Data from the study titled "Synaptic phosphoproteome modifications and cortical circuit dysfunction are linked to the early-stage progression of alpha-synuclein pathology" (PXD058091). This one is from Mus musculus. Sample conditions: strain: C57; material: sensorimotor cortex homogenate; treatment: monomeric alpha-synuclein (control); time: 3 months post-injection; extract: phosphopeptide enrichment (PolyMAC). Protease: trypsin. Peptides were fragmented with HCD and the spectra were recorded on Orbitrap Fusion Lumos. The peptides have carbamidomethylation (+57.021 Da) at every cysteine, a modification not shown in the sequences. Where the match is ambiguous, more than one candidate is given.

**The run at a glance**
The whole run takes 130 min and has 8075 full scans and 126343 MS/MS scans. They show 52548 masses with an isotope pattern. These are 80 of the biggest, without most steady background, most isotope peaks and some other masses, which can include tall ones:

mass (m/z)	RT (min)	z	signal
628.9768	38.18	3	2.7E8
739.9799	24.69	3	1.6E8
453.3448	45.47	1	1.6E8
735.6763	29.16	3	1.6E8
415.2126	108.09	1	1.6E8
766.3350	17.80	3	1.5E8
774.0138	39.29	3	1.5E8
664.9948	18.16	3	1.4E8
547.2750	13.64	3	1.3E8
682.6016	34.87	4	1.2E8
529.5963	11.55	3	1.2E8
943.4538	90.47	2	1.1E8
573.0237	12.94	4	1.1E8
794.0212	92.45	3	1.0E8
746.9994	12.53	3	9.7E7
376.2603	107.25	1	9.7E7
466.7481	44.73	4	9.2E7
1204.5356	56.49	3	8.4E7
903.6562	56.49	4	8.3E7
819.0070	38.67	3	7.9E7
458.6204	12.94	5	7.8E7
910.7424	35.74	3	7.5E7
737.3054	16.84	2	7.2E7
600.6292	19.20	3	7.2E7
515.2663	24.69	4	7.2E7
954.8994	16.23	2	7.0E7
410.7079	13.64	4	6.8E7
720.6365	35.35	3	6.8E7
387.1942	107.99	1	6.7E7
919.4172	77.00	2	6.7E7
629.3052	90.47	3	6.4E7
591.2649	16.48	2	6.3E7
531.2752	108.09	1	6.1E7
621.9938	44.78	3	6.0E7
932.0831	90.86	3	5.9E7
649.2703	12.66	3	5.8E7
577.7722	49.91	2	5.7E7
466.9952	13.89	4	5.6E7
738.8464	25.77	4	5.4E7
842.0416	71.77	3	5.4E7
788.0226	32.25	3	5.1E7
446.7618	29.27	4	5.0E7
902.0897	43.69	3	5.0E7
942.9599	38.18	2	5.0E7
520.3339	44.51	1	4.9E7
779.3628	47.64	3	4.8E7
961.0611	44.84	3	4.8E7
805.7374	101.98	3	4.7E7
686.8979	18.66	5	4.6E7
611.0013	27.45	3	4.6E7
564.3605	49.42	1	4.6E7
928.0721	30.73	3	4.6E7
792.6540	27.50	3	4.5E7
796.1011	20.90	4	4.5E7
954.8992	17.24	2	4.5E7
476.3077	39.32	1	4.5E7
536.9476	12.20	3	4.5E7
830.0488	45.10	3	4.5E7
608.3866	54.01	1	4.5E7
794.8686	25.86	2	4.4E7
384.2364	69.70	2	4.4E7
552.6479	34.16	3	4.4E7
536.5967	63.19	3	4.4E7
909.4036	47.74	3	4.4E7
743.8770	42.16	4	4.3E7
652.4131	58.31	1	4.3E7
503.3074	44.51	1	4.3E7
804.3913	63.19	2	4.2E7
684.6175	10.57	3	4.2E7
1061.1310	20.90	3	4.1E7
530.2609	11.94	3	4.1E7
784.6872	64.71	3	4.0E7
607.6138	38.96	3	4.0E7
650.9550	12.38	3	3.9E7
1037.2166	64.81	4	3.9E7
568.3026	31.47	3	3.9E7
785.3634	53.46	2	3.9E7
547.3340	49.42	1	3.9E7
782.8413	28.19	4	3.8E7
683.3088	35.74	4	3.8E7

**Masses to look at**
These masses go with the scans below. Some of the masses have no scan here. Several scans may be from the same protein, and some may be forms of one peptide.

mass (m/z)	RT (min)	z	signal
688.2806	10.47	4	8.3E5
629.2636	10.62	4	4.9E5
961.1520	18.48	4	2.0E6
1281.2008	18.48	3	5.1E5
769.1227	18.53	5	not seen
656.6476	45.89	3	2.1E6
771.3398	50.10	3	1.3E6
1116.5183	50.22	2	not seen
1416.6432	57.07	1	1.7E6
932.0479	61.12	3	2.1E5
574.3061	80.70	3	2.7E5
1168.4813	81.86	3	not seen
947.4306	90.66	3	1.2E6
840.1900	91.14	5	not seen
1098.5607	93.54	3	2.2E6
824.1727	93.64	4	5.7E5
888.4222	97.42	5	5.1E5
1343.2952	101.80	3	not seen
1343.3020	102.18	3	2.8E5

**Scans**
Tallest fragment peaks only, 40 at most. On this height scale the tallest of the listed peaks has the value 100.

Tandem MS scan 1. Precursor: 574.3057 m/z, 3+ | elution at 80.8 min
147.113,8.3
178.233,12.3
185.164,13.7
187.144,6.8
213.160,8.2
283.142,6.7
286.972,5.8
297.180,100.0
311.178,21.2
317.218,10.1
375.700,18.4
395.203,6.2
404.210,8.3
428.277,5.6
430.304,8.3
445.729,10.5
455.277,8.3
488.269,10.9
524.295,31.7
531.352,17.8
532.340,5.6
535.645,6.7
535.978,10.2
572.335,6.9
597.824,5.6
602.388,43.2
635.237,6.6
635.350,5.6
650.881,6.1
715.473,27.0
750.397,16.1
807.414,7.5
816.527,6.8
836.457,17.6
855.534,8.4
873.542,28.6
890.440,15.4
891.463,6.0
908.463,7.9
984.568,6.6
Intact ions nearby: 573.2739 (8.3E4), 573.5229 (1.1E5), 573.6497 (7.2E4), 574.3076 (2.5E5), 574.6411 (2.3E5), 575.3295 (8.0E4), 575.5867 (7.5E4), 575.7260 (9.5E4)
Potential peptides:
* RNLAS(+79.97)PEGTLATLGLK	99%
Source protein: DmX-like protein 2 (Dmxl2, Q8BPN8)
Labelled peaks:
147.113 y1
317.218 y3
430.304 y4
531.352 y5
602.388 y6
715.473 y7
816.527 y8
873.542 y9
455.277 b4
855.534 y9-H2O
984.568 y10-H2O
524.295 b5-H3PO4
311.178 b6-H3PO4++
750.397 b7-H3PO4
375.700 b7-H3PO4++
807.414 b8-H3PO4
404.210 b8-H3PO4++
908.463 b9-H3PO4

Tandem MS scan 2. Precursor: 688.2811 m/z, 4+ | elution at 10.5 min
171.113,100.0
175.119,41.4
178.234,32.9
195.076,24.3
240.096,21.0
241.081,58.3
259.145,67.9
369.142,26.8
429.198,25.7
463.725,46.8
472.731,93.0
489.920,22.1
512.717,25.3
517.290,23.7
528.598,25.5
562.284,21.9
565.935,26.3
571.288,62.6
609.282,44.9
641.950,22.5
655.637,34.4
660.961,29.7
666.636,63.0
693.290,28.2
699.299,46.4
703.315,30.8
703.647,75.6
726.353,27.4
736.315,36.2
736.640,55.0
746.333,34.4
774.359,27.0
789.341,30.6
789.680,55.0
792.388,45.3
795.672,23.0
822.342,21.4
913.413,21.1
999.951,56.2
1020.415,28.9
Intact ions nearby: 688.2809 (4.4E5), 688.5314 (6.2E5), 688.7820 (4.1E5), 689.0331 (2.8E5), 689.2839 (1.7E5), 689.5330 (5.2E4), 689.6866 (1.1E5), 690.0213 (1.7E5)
Potential peptides:
* AVEEQGDDQDS(+79.97)EKSKPAGS(+79.97)DGERR	60%
* AVEEQGDDQDS(+79.97)EKS(+79.97)KPAGSDGERR	30%
* another sequence or form	10%
Localization is not certain.
Source protein: Heterogeneous nuclear ribonucleoprotein U-like protein 2 (Hnrnpul2, Q00PI9)
Labelled peaks for the first candidate:
175.119 y1
517.290 y4
259.145 y4++
512.717 y9++
171.113 b2
429.198 b4
463.725 y9-H3PO4++
571.288 y11-H3PO4++

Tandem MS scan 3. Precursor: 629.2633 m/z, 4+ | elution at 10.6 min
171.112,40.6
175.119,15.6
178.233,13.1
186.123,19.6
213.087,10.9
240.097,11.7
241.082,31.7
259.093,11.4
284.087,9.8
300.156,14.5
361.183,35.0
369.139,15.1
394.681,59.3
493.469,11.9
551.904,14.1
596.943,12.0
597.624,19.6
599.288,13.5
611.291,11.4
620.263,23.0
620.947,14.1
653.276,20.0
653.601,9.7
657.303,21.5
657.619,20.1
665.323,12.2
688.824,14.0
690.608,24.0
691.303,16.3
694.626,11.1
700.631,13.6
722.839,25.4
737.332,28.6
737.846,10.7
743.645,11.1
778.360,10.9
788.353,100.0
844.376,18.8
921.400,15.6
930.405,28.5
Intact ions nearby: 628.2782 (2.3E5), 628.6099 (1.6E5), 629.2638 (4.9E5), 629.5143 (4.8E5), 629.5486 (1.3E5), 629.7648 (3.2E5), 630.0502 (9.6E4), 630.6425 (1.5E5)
Potential peptides:
* AVEEQGDDQDS(+79.97)EKSKPAGSDGER	60%
* AVEEQGDDQDSEKS(+79.97)KPAGSDGER	35%
Localization is not certain.
Source protein: Heterogeneous nuclear ribonucleoprotein U-like protein 2 (Hnrnpul2, Q00PI9)
Labelled peaks for the first candidate:
175.119 y1
361.183 y3
620.263 y6
691.303 y7
788.353 y8
394.681 y8++
171.112 b2
300.156 b3
665.323 y13-H3PO4++
722.839 y14-H3PO4++
844.376 y16-H3PO4++
930.405 y18-H3PO4++
241.082 int EE-H2O
259.093 int EE

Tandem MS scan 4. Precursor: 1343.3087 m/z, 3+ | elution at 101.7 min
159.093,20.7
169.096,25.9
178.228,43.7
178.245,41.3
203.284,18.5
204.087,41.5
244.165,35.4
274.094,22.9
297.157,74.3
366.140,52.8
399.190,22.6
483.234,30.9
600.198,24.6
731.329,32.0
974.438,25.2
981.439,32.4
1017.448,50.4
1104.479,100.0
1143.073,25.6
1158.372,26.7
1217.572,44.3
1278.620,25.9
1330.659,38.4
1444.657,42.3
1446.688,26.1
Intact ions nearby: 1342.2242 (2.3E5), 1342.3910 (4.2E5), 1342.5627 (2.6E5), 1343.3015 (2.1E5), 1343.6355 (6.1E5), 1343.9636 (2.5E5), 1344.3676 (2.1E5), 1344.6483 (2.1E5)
Potential peptides:
* TESIEEHAT(+79.97)PNSAPAQWPGVSSLINLLSSAQDEDQPK isolated at M+1	30%
* TESIEEHATPNS(+79.97)APAQWPGVSSLINLLSSAQDEDQPK isolated at M+1	10%
* T(+79.97)ESIEEHATPNSAPAQWPGVSSLINLLSSAQDEDQPK isolated at M+1	5%
* TES(+79.97)IEEHATPNSAPAQWPGVSSLINLLSSAQDEDQPK isolated at M+1	5%
* another sequence or form	50%
Localization is not certain.
Source protein: DmX-like protein 2 (Dmxl2, Q8BPN8), if the peptide is right
Labelled peaks for the first candidate:
244.165 y2
731.329 y6
1017.448 y9
1104.479 y10
1217.572 y11
1330.659 y12
297.157 int PAQ
483.234 int PAQW
159.093 imm. W

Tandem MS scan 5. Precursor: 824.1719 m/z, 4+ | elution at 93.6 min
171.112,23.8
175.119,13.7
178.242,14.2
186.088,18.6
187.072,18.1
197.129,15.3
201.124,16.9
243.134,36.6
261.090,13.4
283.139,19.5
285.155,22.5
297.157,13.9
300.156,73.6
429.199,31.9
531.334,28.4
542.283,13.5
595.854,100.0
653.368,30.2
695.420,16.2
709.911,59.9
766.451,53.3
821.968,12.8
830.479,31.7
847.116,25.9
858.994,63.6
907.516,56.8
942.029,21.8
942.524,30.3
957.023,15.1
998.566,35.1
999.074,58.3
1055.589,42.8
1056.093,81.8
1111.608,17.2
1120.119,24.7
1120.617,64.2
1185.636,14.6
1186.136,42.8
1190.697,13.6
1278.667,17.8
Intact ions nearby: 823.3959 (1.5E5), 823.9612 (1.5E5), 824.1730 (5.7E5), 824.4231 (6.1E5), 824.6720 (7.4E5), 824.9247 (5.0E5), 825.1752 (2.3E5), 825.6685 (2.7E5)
Potential peptides:
* IGELEVGQMENIS(+79.97)PGQIIDEPIRPVNIPR	99%
Source protein: Unconventional myosin-Va (Myo5a, Q99104)
Labelled peaks:
175.119 y1
695.420 y6
531.334 y9++
1190.697 y10
595.854 y10++
653.368 y11++
709.911 y12++
766.451 y13++
830.479 y14++
858.994 y15++
907.516 y16++
171.112 b2
300.156 b3
542.283 b5
821.968 y14-NH3++
942.029 y17-H3PO4++
998.566 y18-H3PO4++
1055.589 y19-H3PO4++
1120.119 y20-H3PO4++
1185.636 y21-H3PO4++
186.088 int GQ
187.072 int GE
197.129 int PV
243.134 int EL
261.090 int ME
283.139 int PGQ
285.155 int VGQ
429.199 int GELE
942.524 y17-H3PO4++ isotope
999.074 y18-H3PO4++ isotope
1056.093 y19-H3PO4++ isotope
1120.617 y20-H3PO4++ isotope

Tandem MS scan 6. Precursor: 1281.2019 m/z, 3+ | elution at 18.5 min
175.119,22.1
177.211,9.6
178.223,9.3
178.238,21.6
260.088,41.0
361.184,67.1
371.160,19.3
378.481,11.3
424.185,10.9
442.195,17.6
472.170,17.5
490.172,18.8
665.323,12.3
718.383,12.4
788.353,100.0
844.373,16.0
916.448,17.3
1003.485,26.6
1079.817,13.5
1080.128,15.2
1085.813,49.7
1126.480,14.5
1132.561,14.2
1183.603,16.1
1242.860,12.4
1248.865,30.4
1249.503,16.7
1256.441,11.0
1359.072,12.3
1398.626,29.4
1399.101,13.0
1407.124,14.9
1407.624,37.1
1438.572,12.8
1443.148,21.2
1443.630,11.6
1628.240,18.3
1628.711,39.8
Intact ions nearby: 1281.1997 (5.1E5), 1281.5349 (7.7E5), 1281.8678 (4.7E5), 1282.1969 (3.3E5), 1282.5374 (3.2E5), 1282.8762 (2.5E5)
Potential peptides:
* SGDETPGSEAPGDKAVEEQGDDQDS(+79.97)EKSKPAGSDGER	85%
* another sequence or form	15%
Source protein: Heterogeneous nuclear ribonucleoprotein U-like protein 2 (Hnrnpul2, Q00PI9)
Labelled peaks:
175.119 y1
361.184 y3
788.353 y8
916.448 y9
1003.485 y10
260.088 b3
665.323 y13-H3PO4++
844.373 y16-H3PO4++
1407.124 y27-H3PO4++
472.170 b5-H2O
442.195 int PGSEA
1407.624 y27-H3PO4++ isotope

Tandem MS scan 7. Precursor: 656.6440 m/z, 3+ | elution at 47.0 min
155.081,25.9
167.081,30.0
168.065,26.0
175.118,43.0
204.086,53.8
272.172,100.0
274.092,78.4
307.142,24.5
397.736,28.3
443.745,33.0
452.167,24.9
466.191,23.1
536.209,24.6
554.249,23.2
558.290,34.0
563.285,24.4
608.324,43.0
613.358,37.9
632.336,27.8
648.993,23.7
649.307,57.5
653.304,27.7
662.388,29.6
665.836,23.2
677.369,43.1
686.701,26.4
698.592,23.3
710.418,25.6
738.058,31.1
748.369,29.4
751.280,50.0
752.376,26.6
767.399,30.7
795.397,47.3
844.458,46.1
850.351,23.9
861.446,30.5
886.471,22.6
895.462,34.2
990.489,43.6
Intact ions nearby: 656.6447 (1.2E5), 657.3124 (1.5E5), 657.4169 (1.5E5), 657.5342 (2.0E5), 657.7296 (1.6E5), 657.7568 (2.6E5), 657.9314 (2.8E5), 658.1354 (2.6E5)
Potential peptides:
* NRT(+79.97)PSDVKELVLDNCK	75%
* NRTPS(+79.97)DVKELVLDNCK	10%
Localization is not certain.
Source protein: Acidic leucine-rich nuclear phosphoprotein 32 family member A (Anp32a, O35381)
Labelled peaks for the first candidate:
307.142 y2
536.209 y4
649.307 y5
748.369 y6
861.446 y7
990.489 y8
452.167 b3
751.280 b6
850.351 b7
554.249 b9++
653.304 b6-H3PO4
752.376 b7-H3PO4

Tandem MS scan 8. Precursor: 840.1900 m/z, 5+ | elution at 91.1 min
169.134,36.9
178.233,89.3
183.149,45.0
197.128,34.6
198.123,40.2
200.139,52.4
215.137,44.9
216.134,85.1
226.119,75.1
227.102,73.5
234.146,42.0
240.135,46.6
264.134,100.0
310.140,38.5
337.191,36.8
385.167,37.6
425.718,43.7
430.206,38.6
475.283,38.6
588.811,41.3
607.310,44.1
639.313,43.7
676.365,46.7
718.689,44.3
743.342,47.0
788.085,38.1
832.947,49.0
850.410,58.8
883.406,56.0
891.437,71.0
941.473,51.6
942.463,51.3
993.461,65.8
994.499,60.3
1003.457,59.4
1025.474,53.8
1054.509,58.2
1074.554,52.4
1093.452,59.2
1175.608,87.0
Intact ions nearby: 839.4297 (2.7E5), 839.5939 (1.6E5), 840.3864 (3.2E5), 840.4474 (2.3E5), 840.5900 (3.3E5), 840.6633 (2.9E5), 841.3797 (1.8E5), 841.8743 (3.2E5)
Potential peptides:
* S(+79.97)KSPPPPEEEAKDEEEDQTLVNLDTYTSDLHFQISK	40%
* SKS(+79.97)PPPPEEEAKDEEEDQTLVNLDTYTSDLHFQISK	15%
* another sequence or form	45%
Localization is not certain.
Source protein: Heterogeneous nuclear ribonucleoprotein U-like protein 2 (Hnrnpul2, Q00PI9), if the peptide is right
Labelled peaks for the first candidate:
234.146 y2
475.283 y4
1074.554 y9
1175.608 y10
891.437 y15++
216.134 y2-H2O
198.123 b2-H3PO4
240.135 b5-H3PO4++
337.191 b7-H3PO4++
1093.452 b19-H2O++

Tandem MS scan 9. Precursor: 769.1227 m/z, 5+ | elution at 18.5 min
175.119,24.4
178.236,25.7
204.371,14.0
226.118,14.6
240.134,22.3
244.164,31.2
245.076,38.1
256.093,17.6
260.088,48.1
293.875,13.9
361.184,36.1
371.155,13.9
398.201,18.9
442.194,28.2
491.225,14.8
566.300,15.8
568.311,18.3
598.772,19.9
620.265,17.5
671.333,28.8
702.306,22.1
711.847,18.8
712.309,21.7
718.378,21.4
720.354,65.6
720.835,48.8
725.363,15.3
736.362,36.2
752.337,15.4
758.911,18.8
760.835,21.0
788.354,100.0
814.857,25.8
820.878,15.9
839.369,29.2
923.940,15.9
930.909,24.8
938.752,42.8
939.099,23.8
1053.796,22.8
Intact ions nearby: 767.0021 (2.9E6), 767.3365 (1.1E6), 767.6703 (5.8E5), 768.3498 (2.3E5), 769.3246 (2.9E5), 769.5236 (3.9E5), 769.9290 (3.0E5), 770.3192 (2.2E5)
Potential peptides:
* SGDET(+79.97)PGSEAPGDKAVEEQGDDQDSEKSKPAGSDGER	25%
* SGDETPGS(+79.97)EAPGDKAVEEQGDDQDSEKSKPAGSDGER	15%
* SGDETPGSEAPGDKAVEEQGDDQDS(+79.97)EKSKPAGSDGER	10%
* SGDETPGSEAPGDKAVEEQGDDQDSEKS(+79.97)KPAGSDGER	10%
* another sequence or form	40%
Localization is not certain.
Source protein: Heterogeneous nuclear ribonucleoprotein U-like protein 2 (Hnrnpul2, Q00PI9), if the peptide is right
Labelled peaks for the first candidate:
175.119 y1
361.184 y3
620.265 y6
788.354 y8
712.309 y20+++
260.088 b3
226.118 int APG
371.155 int PGSE
398.201 int PGDK
442.194 int PGSEA
568.311 int PGDKAV

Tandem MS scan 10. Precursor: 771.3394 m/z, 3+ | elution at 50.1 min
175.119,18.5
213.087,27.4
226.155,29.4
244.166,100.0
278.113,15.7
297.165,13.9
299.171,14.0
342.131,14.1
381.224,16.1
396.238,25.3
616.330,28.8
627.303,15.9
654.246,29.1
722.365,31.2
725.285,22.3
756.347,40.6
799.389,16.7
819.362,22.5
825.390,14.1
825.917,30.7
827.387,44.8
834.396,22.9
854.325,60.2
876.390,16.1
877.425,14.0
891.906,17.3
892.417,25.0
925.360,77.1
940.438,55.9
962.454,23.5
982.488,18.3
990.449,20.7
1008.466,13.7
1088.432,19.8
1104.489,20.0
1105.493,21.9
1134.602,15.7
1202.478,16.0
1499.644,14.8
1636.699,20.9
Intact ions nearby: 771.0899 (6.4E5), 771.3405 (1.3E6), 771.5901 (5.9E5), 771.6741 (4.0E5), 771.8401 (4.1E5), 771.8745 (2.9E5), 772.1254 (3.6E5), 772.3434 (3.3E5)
Potential peptides:
* LGGAVEDSSS(+79.97)PPSTLNLS(+79.97)GAHR	30%
* LGGAVEDSSS(+79.97)PPST(+79.97)LNLSGAHR	5%
* LGGAVEDSSS(+79.97)PPS(+79.97)TLNLSGAHR	5%
* LGGAVEDSS(+79.97)SPPSTLNLS(+79.97)GAHR	5%
* another sequence or form	55%
Localization is not certain.
Source protein: Caytaxin (Atcay, Q8BHE3), if the peptide is right
Labelled peaks for the first candidate:
175.119 y1
299.171 b4
1134.602 y11-H3PO4
616.330 y12-H3PO4++

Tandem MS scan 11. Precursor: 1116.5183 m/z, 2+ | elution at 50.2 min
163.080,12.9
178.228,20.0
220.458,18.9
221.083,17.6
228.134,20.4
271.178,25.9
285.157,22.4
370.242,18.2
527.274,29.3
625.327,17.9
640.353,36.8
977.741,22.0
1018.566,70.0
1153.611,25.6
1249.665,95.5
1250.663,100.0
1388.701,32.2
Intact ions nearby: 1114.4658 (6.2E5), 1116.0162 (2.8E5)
Potential peptides:
* LGGAVEDSSS(+79.97)PPSTLNLSGAHR	50%
* LGGAVEDS(+79.97)SSPPSTLNLSGAHR	5%
* another sequence or form	45%
Localization is not certain.
Source protein: Caytaxin (Atcay, Q8BHE3), if the peptide is right
Labelled peaks for the first candidate:
640.353 y6
1249.665 y12
228.134 b3
285.157 int GGAV
1250.663 y12 isotope

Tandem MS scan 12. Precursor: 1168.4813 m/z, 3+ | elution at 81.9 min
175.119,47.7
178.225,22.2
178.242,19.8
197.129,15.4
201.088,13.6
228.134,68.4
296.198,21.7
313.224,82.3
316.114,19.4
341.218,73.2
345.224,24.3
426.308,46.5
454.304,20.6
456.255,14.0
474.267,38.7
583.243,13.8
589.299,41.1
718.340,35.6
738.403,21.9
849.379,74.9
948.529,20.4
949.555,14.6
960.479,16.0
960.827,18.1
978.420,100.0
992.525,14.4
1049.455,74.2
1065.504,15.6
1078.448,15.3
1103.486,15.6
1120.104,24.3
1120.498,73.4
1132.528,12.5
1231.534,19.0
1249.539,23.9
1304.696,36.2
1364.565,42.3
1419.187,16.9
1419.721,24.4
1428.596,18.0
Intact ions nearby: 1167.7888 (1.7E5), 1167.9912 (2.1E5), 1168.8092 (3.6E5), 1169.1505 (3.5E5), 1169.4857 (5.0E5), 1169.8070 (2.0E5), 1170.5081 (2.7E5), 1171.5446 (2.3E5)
Potential peptides:
* LGGLLPAGGENGPEAT(+79.97)DVS(+79.97)DEDEAAEMEDEAVR	90%
Source protein: 1-phosphatidylinositol 4,5-bisphosphate phosphodiesterase delta-1 (Plcd1, Q8R3B1)
Labelled peaks:
175.119 y1
345.224 y3
474.267 y4
589.299 y5
718.340 y6
849.379 y7
978.420 y8
1049.455 y9
1120.498 y10
1249.539 y11
1364.565 y12
228.134 b3
341.218 b4
454.304 b5
456.255 y4-H2O
1231.534 y11-H2O
313.224 a4
426.308 a5
201.088 int EA
316.114 int DEA

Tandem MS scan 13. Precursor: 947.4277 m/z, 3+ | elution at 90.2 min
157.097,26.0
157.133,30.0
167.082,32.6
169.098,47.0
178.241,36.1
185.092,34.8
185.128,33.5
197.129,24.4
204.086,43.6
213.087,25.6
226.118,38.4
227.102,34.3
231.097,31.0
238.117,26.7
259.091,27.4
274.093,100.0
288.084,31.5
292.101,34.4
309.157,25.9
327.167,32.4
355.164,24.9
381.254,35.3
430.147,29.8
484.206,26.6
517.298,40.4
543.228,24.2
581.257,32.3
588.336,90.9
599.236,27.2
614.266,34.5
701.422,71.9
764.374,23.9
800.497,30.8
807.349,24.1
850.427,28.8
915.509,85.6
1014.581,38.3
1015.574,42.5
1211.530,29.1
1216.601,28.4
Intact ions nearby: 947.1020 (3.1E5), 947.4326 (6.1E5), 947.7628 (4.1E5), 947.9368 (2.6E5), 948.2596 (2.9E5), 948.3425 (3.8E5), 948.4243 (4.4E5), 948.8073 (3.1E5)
Potential peptides:
* ALLT(+79.97)PQDEECADGDTEVDVIAEQLK isolated at M+1	85%
* another sequence or form	15%
Source protein: DmX-like protein 2 (Dmxl2, Q8BPN8)
Labelled peaks:
517.298 y4
588.336 y5
701.422 y6
800.497 y7
915.509 y8
1014.581 y9
185.128 b2
381.254 b4-H3PO4
850.427 b8-H3PO4
157.133 a2
288.084 int DGD

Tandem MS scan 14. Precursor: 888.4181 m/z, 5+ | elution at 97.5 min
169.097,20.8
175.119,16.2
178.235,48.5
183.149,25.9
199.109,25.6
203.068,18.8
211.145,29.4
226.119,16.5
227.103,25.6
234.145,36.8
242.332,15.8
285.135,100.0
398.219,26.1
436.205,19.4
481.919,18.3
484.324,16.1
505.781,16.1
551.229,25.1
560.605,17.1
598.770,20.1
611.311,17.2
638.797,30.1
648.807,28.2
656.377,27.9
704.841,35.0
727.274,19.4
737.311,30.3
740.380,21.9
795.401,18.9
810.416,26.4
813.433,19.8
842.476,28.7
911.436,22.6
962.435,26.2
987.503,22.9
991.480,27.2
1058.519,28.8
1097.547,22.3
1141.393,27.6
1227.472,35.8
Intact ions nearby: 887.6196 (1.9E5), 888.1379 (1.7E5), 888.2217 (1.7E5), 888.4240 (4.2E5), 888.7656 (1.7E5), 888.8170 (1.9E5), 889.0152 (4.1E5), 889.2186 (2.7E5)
Potential peptides:
* FHLNDLACHS(+79.97)VLPLLLTSSHHNALLTPESDCQWDSDSK	70%
* FHLNDLACHSVLPLLLTSSHHNALLT(+79.97)PESDCQWDSDSK	10%
* another sequence or form	20%
Localization is not certain.
Source protein: DmX-like protein 2 (Dmxl2, Q8BPN8), if the peptide is right
Labelled peaks for the first candidate:
234.145 y2
436.205 y4
551.229 y5
737.311 y6
1227.472 y10
727.274 y12++
285.135 b2
398.219 b3
740.380 b6
638.797 b11-H3PO4++

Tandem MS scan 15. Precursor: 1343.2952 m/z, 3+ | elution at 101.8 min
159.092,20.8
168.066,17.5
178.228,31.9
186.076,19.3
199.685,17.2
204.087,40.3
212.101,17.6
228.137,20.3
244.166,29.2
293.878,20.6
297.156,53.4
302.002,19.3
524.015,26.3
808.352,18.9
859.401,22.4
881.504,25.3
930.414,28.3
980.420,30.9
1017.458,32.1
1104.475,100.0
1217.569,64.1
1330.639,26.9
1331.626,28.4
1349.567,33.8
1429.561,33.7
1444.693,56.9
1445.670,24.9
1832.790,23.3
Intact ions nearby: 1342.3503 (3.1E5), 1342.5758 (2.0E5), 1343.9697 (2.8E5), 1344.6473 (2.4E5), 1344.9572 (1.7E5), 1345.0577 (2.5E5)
Potential peptides:
* TESIEEHAT(+79.97)PNSAPAQWPGVSSLINLLSSAQDEDQPK isolated at M+1	25%
* TES(+79.97)IEEHATPNSAPAQWPGVSSLINLLSSAQDEDQPK isolated at M+1	15%
* T(+79.97)ESIEEHATPNSAPAQWPGVSSLINLLSSAQDEDQPK isolated at M+1	15%
* another sequence or form	45%
Localization is not certain.
Source protein: DmX-like protein 2 (Dmxl2, Q8BPN8), if the peptide is right
Labelled peaks for the first candidate:
244.166 y2
930.414 y8
1017.458 y9
1104.475 y10
1217.569 y11
1330.639 y12
1444.693 y13
808.352 b7-H2O
980.420 b9-H3PO4
1429.561 b13-H2O
212.101 int PN
228.137 int IN
297.156 int PAQ
159.092 imm. W

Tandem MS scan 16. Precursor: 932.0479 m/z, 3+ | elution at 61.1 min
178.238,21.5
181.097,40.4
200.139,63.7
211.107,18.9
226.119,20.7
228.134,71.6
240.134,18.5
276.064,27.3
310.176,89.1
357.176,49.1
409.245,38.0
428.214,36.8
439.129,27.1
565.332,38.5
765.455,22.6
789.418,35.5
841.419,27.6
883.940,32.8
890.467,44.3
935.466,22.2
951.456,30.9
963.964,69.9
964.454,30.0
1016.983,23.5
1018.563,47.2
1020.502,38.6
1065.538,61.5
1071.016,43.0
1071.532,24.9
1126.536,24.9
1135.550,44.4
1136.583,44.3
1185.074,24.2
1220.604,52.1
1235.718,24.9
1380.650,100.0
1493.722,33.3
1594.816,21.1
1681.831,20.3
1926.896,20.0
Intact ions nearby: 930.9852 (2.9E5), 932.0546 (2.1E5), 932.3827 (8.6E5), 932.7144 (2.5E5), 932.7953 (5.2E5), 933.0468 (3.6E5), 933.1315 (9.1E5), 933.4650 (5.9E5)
Potential peptides:
* GAYCDLS(+79.97)S(+79.97)EEEEKAGNESLGVVYK	60%
* GAY(+79.97)CDLS(+79.97)SEEEEKAGNESLGVVYK	20%
* GAY(+79.97)CDLSS(+79.97)EEEEKAGNESLGVVYK	10%
Localization is not certain.
Source protein: RING finger protein 113A (Rnf113a2, Q9D7A3)
Labelled peaks for the first candidate:
310.176 y2
409.245 y3
565.332 y5
765.455 y7
1065.538 y10
1136.583 y11
Further peaks fit a co-eluting peptide: NLEAVETLGSTSTICSDKTGTLTQNR (3+, m/z 932.80): b2 228.134, b3 357.176, b4 428.214, y7 789.418, y8 890.467, y9 1018.563, y12 1380.650

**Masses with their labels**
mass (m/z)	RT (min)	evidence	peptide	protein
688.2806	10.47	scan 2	AVEEQGDDQDS(+79.97)EKSKPAGS(+79.97)DGERR (site uncertain)	Hnrnpul2
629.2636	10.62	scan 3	AVEEQGDDQDS(+79.97)EKSKPAGSDGER (site uncertain)	Hnrnpul2
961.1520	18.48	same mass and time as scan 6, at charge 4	SGDETPGSEAPGDKAVEEQGDDQDS(+79.97)EKSKPAGSDGER	Hnrnpul2
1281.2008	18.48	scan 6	SGDETPGSEAPGDKAVEEQGDDQDS(+79.97)EKSKPAGSDGER	Hnrnpul2
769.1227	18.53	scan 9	SGDET(+79.97)PGSEAPGDKAVEEQGDDQDSEKSKPAGSDGER (only a guess)	Hnrnpul2, if the peptide is right
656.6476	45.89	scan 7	NRT(+79.97)PSDVKELVLDNCK (site uncertain)	Anp32a
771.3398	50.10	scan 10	LGGAVEDSSS(+79.97)PPSTLNLS(+79.97)GAHR (only a guess)	Atcay, if the peptide is right
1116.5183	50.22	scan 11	LGGAVEDSSS(+79.97)PPSTLNLSGAHR (only a guess)	Atcay, if the peptide is right
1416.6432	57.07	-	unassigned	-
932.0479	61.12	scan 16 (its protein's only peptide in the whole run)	GAYCDLS(+79.97)S(+79.97)EEEEKAGNESLGVVYK (site uncertain)	Rnf113a2 (rests on one peptide)
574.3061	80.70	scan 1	RNLAS(+79.97)PEGTLATLGLK	Dmxl2
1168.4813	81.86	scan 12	LGGLLPAGGENGPEAT(+79.97)DVS(+79.97)DEDEAAEMEDEAVR	Plcd1
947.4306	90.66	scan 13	ALLT(+79.97)PQDEECADGDTEVDVIAEQLK isolated at M+1	Dmxl2
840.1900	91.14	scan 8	S(+79.97)KSPPPPEEEAKDEEEDQTLVNLDTYTSDLHFQISK (only a guess)	Hnrnpul2, if the peptide is right
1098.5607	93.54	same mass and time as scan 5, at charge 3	IGELEVGQMENIS(+79.97)PGQIIDEPIRPVNIPR	Myo5a
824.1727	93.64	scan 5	IGELEVGQMENIS(+79.97)PGQIIDEPIRPVNIPR	Myo5a
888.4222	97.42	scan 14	FHLNDLACHS(+79.97)VLPLLLTSSHHNALLTPESDCQWDSDSK (uncertain)	Dmxl2, if the peptide is right
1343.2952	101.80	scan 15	TESIEEHAT(+79.97)PNSAPAQWPGVSSLINLLSSAQDEDQPK isolated at M+1 (only a guess)	Dmxl2, if the peptide is right
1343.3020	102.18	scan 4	TESIEEHAT(+79.97)PNSAPAQWPGVSSLINLLSSAQDEDQPK isolated at M+1 (only a guess)	Dmxl2, if the peptide is right

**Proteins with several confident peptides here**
- Scans 1 and 13: 2 peptides of DmX-like protein 2 (Dmxl2, Q8BPN8). These scans cover residues 1852-1867 and 2014-2038 of its 3032 residues. Scans 4, 14 and 15 may belong here too.
- Scans 2, 3 and 6: 3 peptides of Heterogeneous nuclear ribonucleoprotein U-like protein 2 (Hnrnpul2, Q00PI9). These scans cover residues 159-196 of its 745 residues. Scans 8 and 9 may belong here too.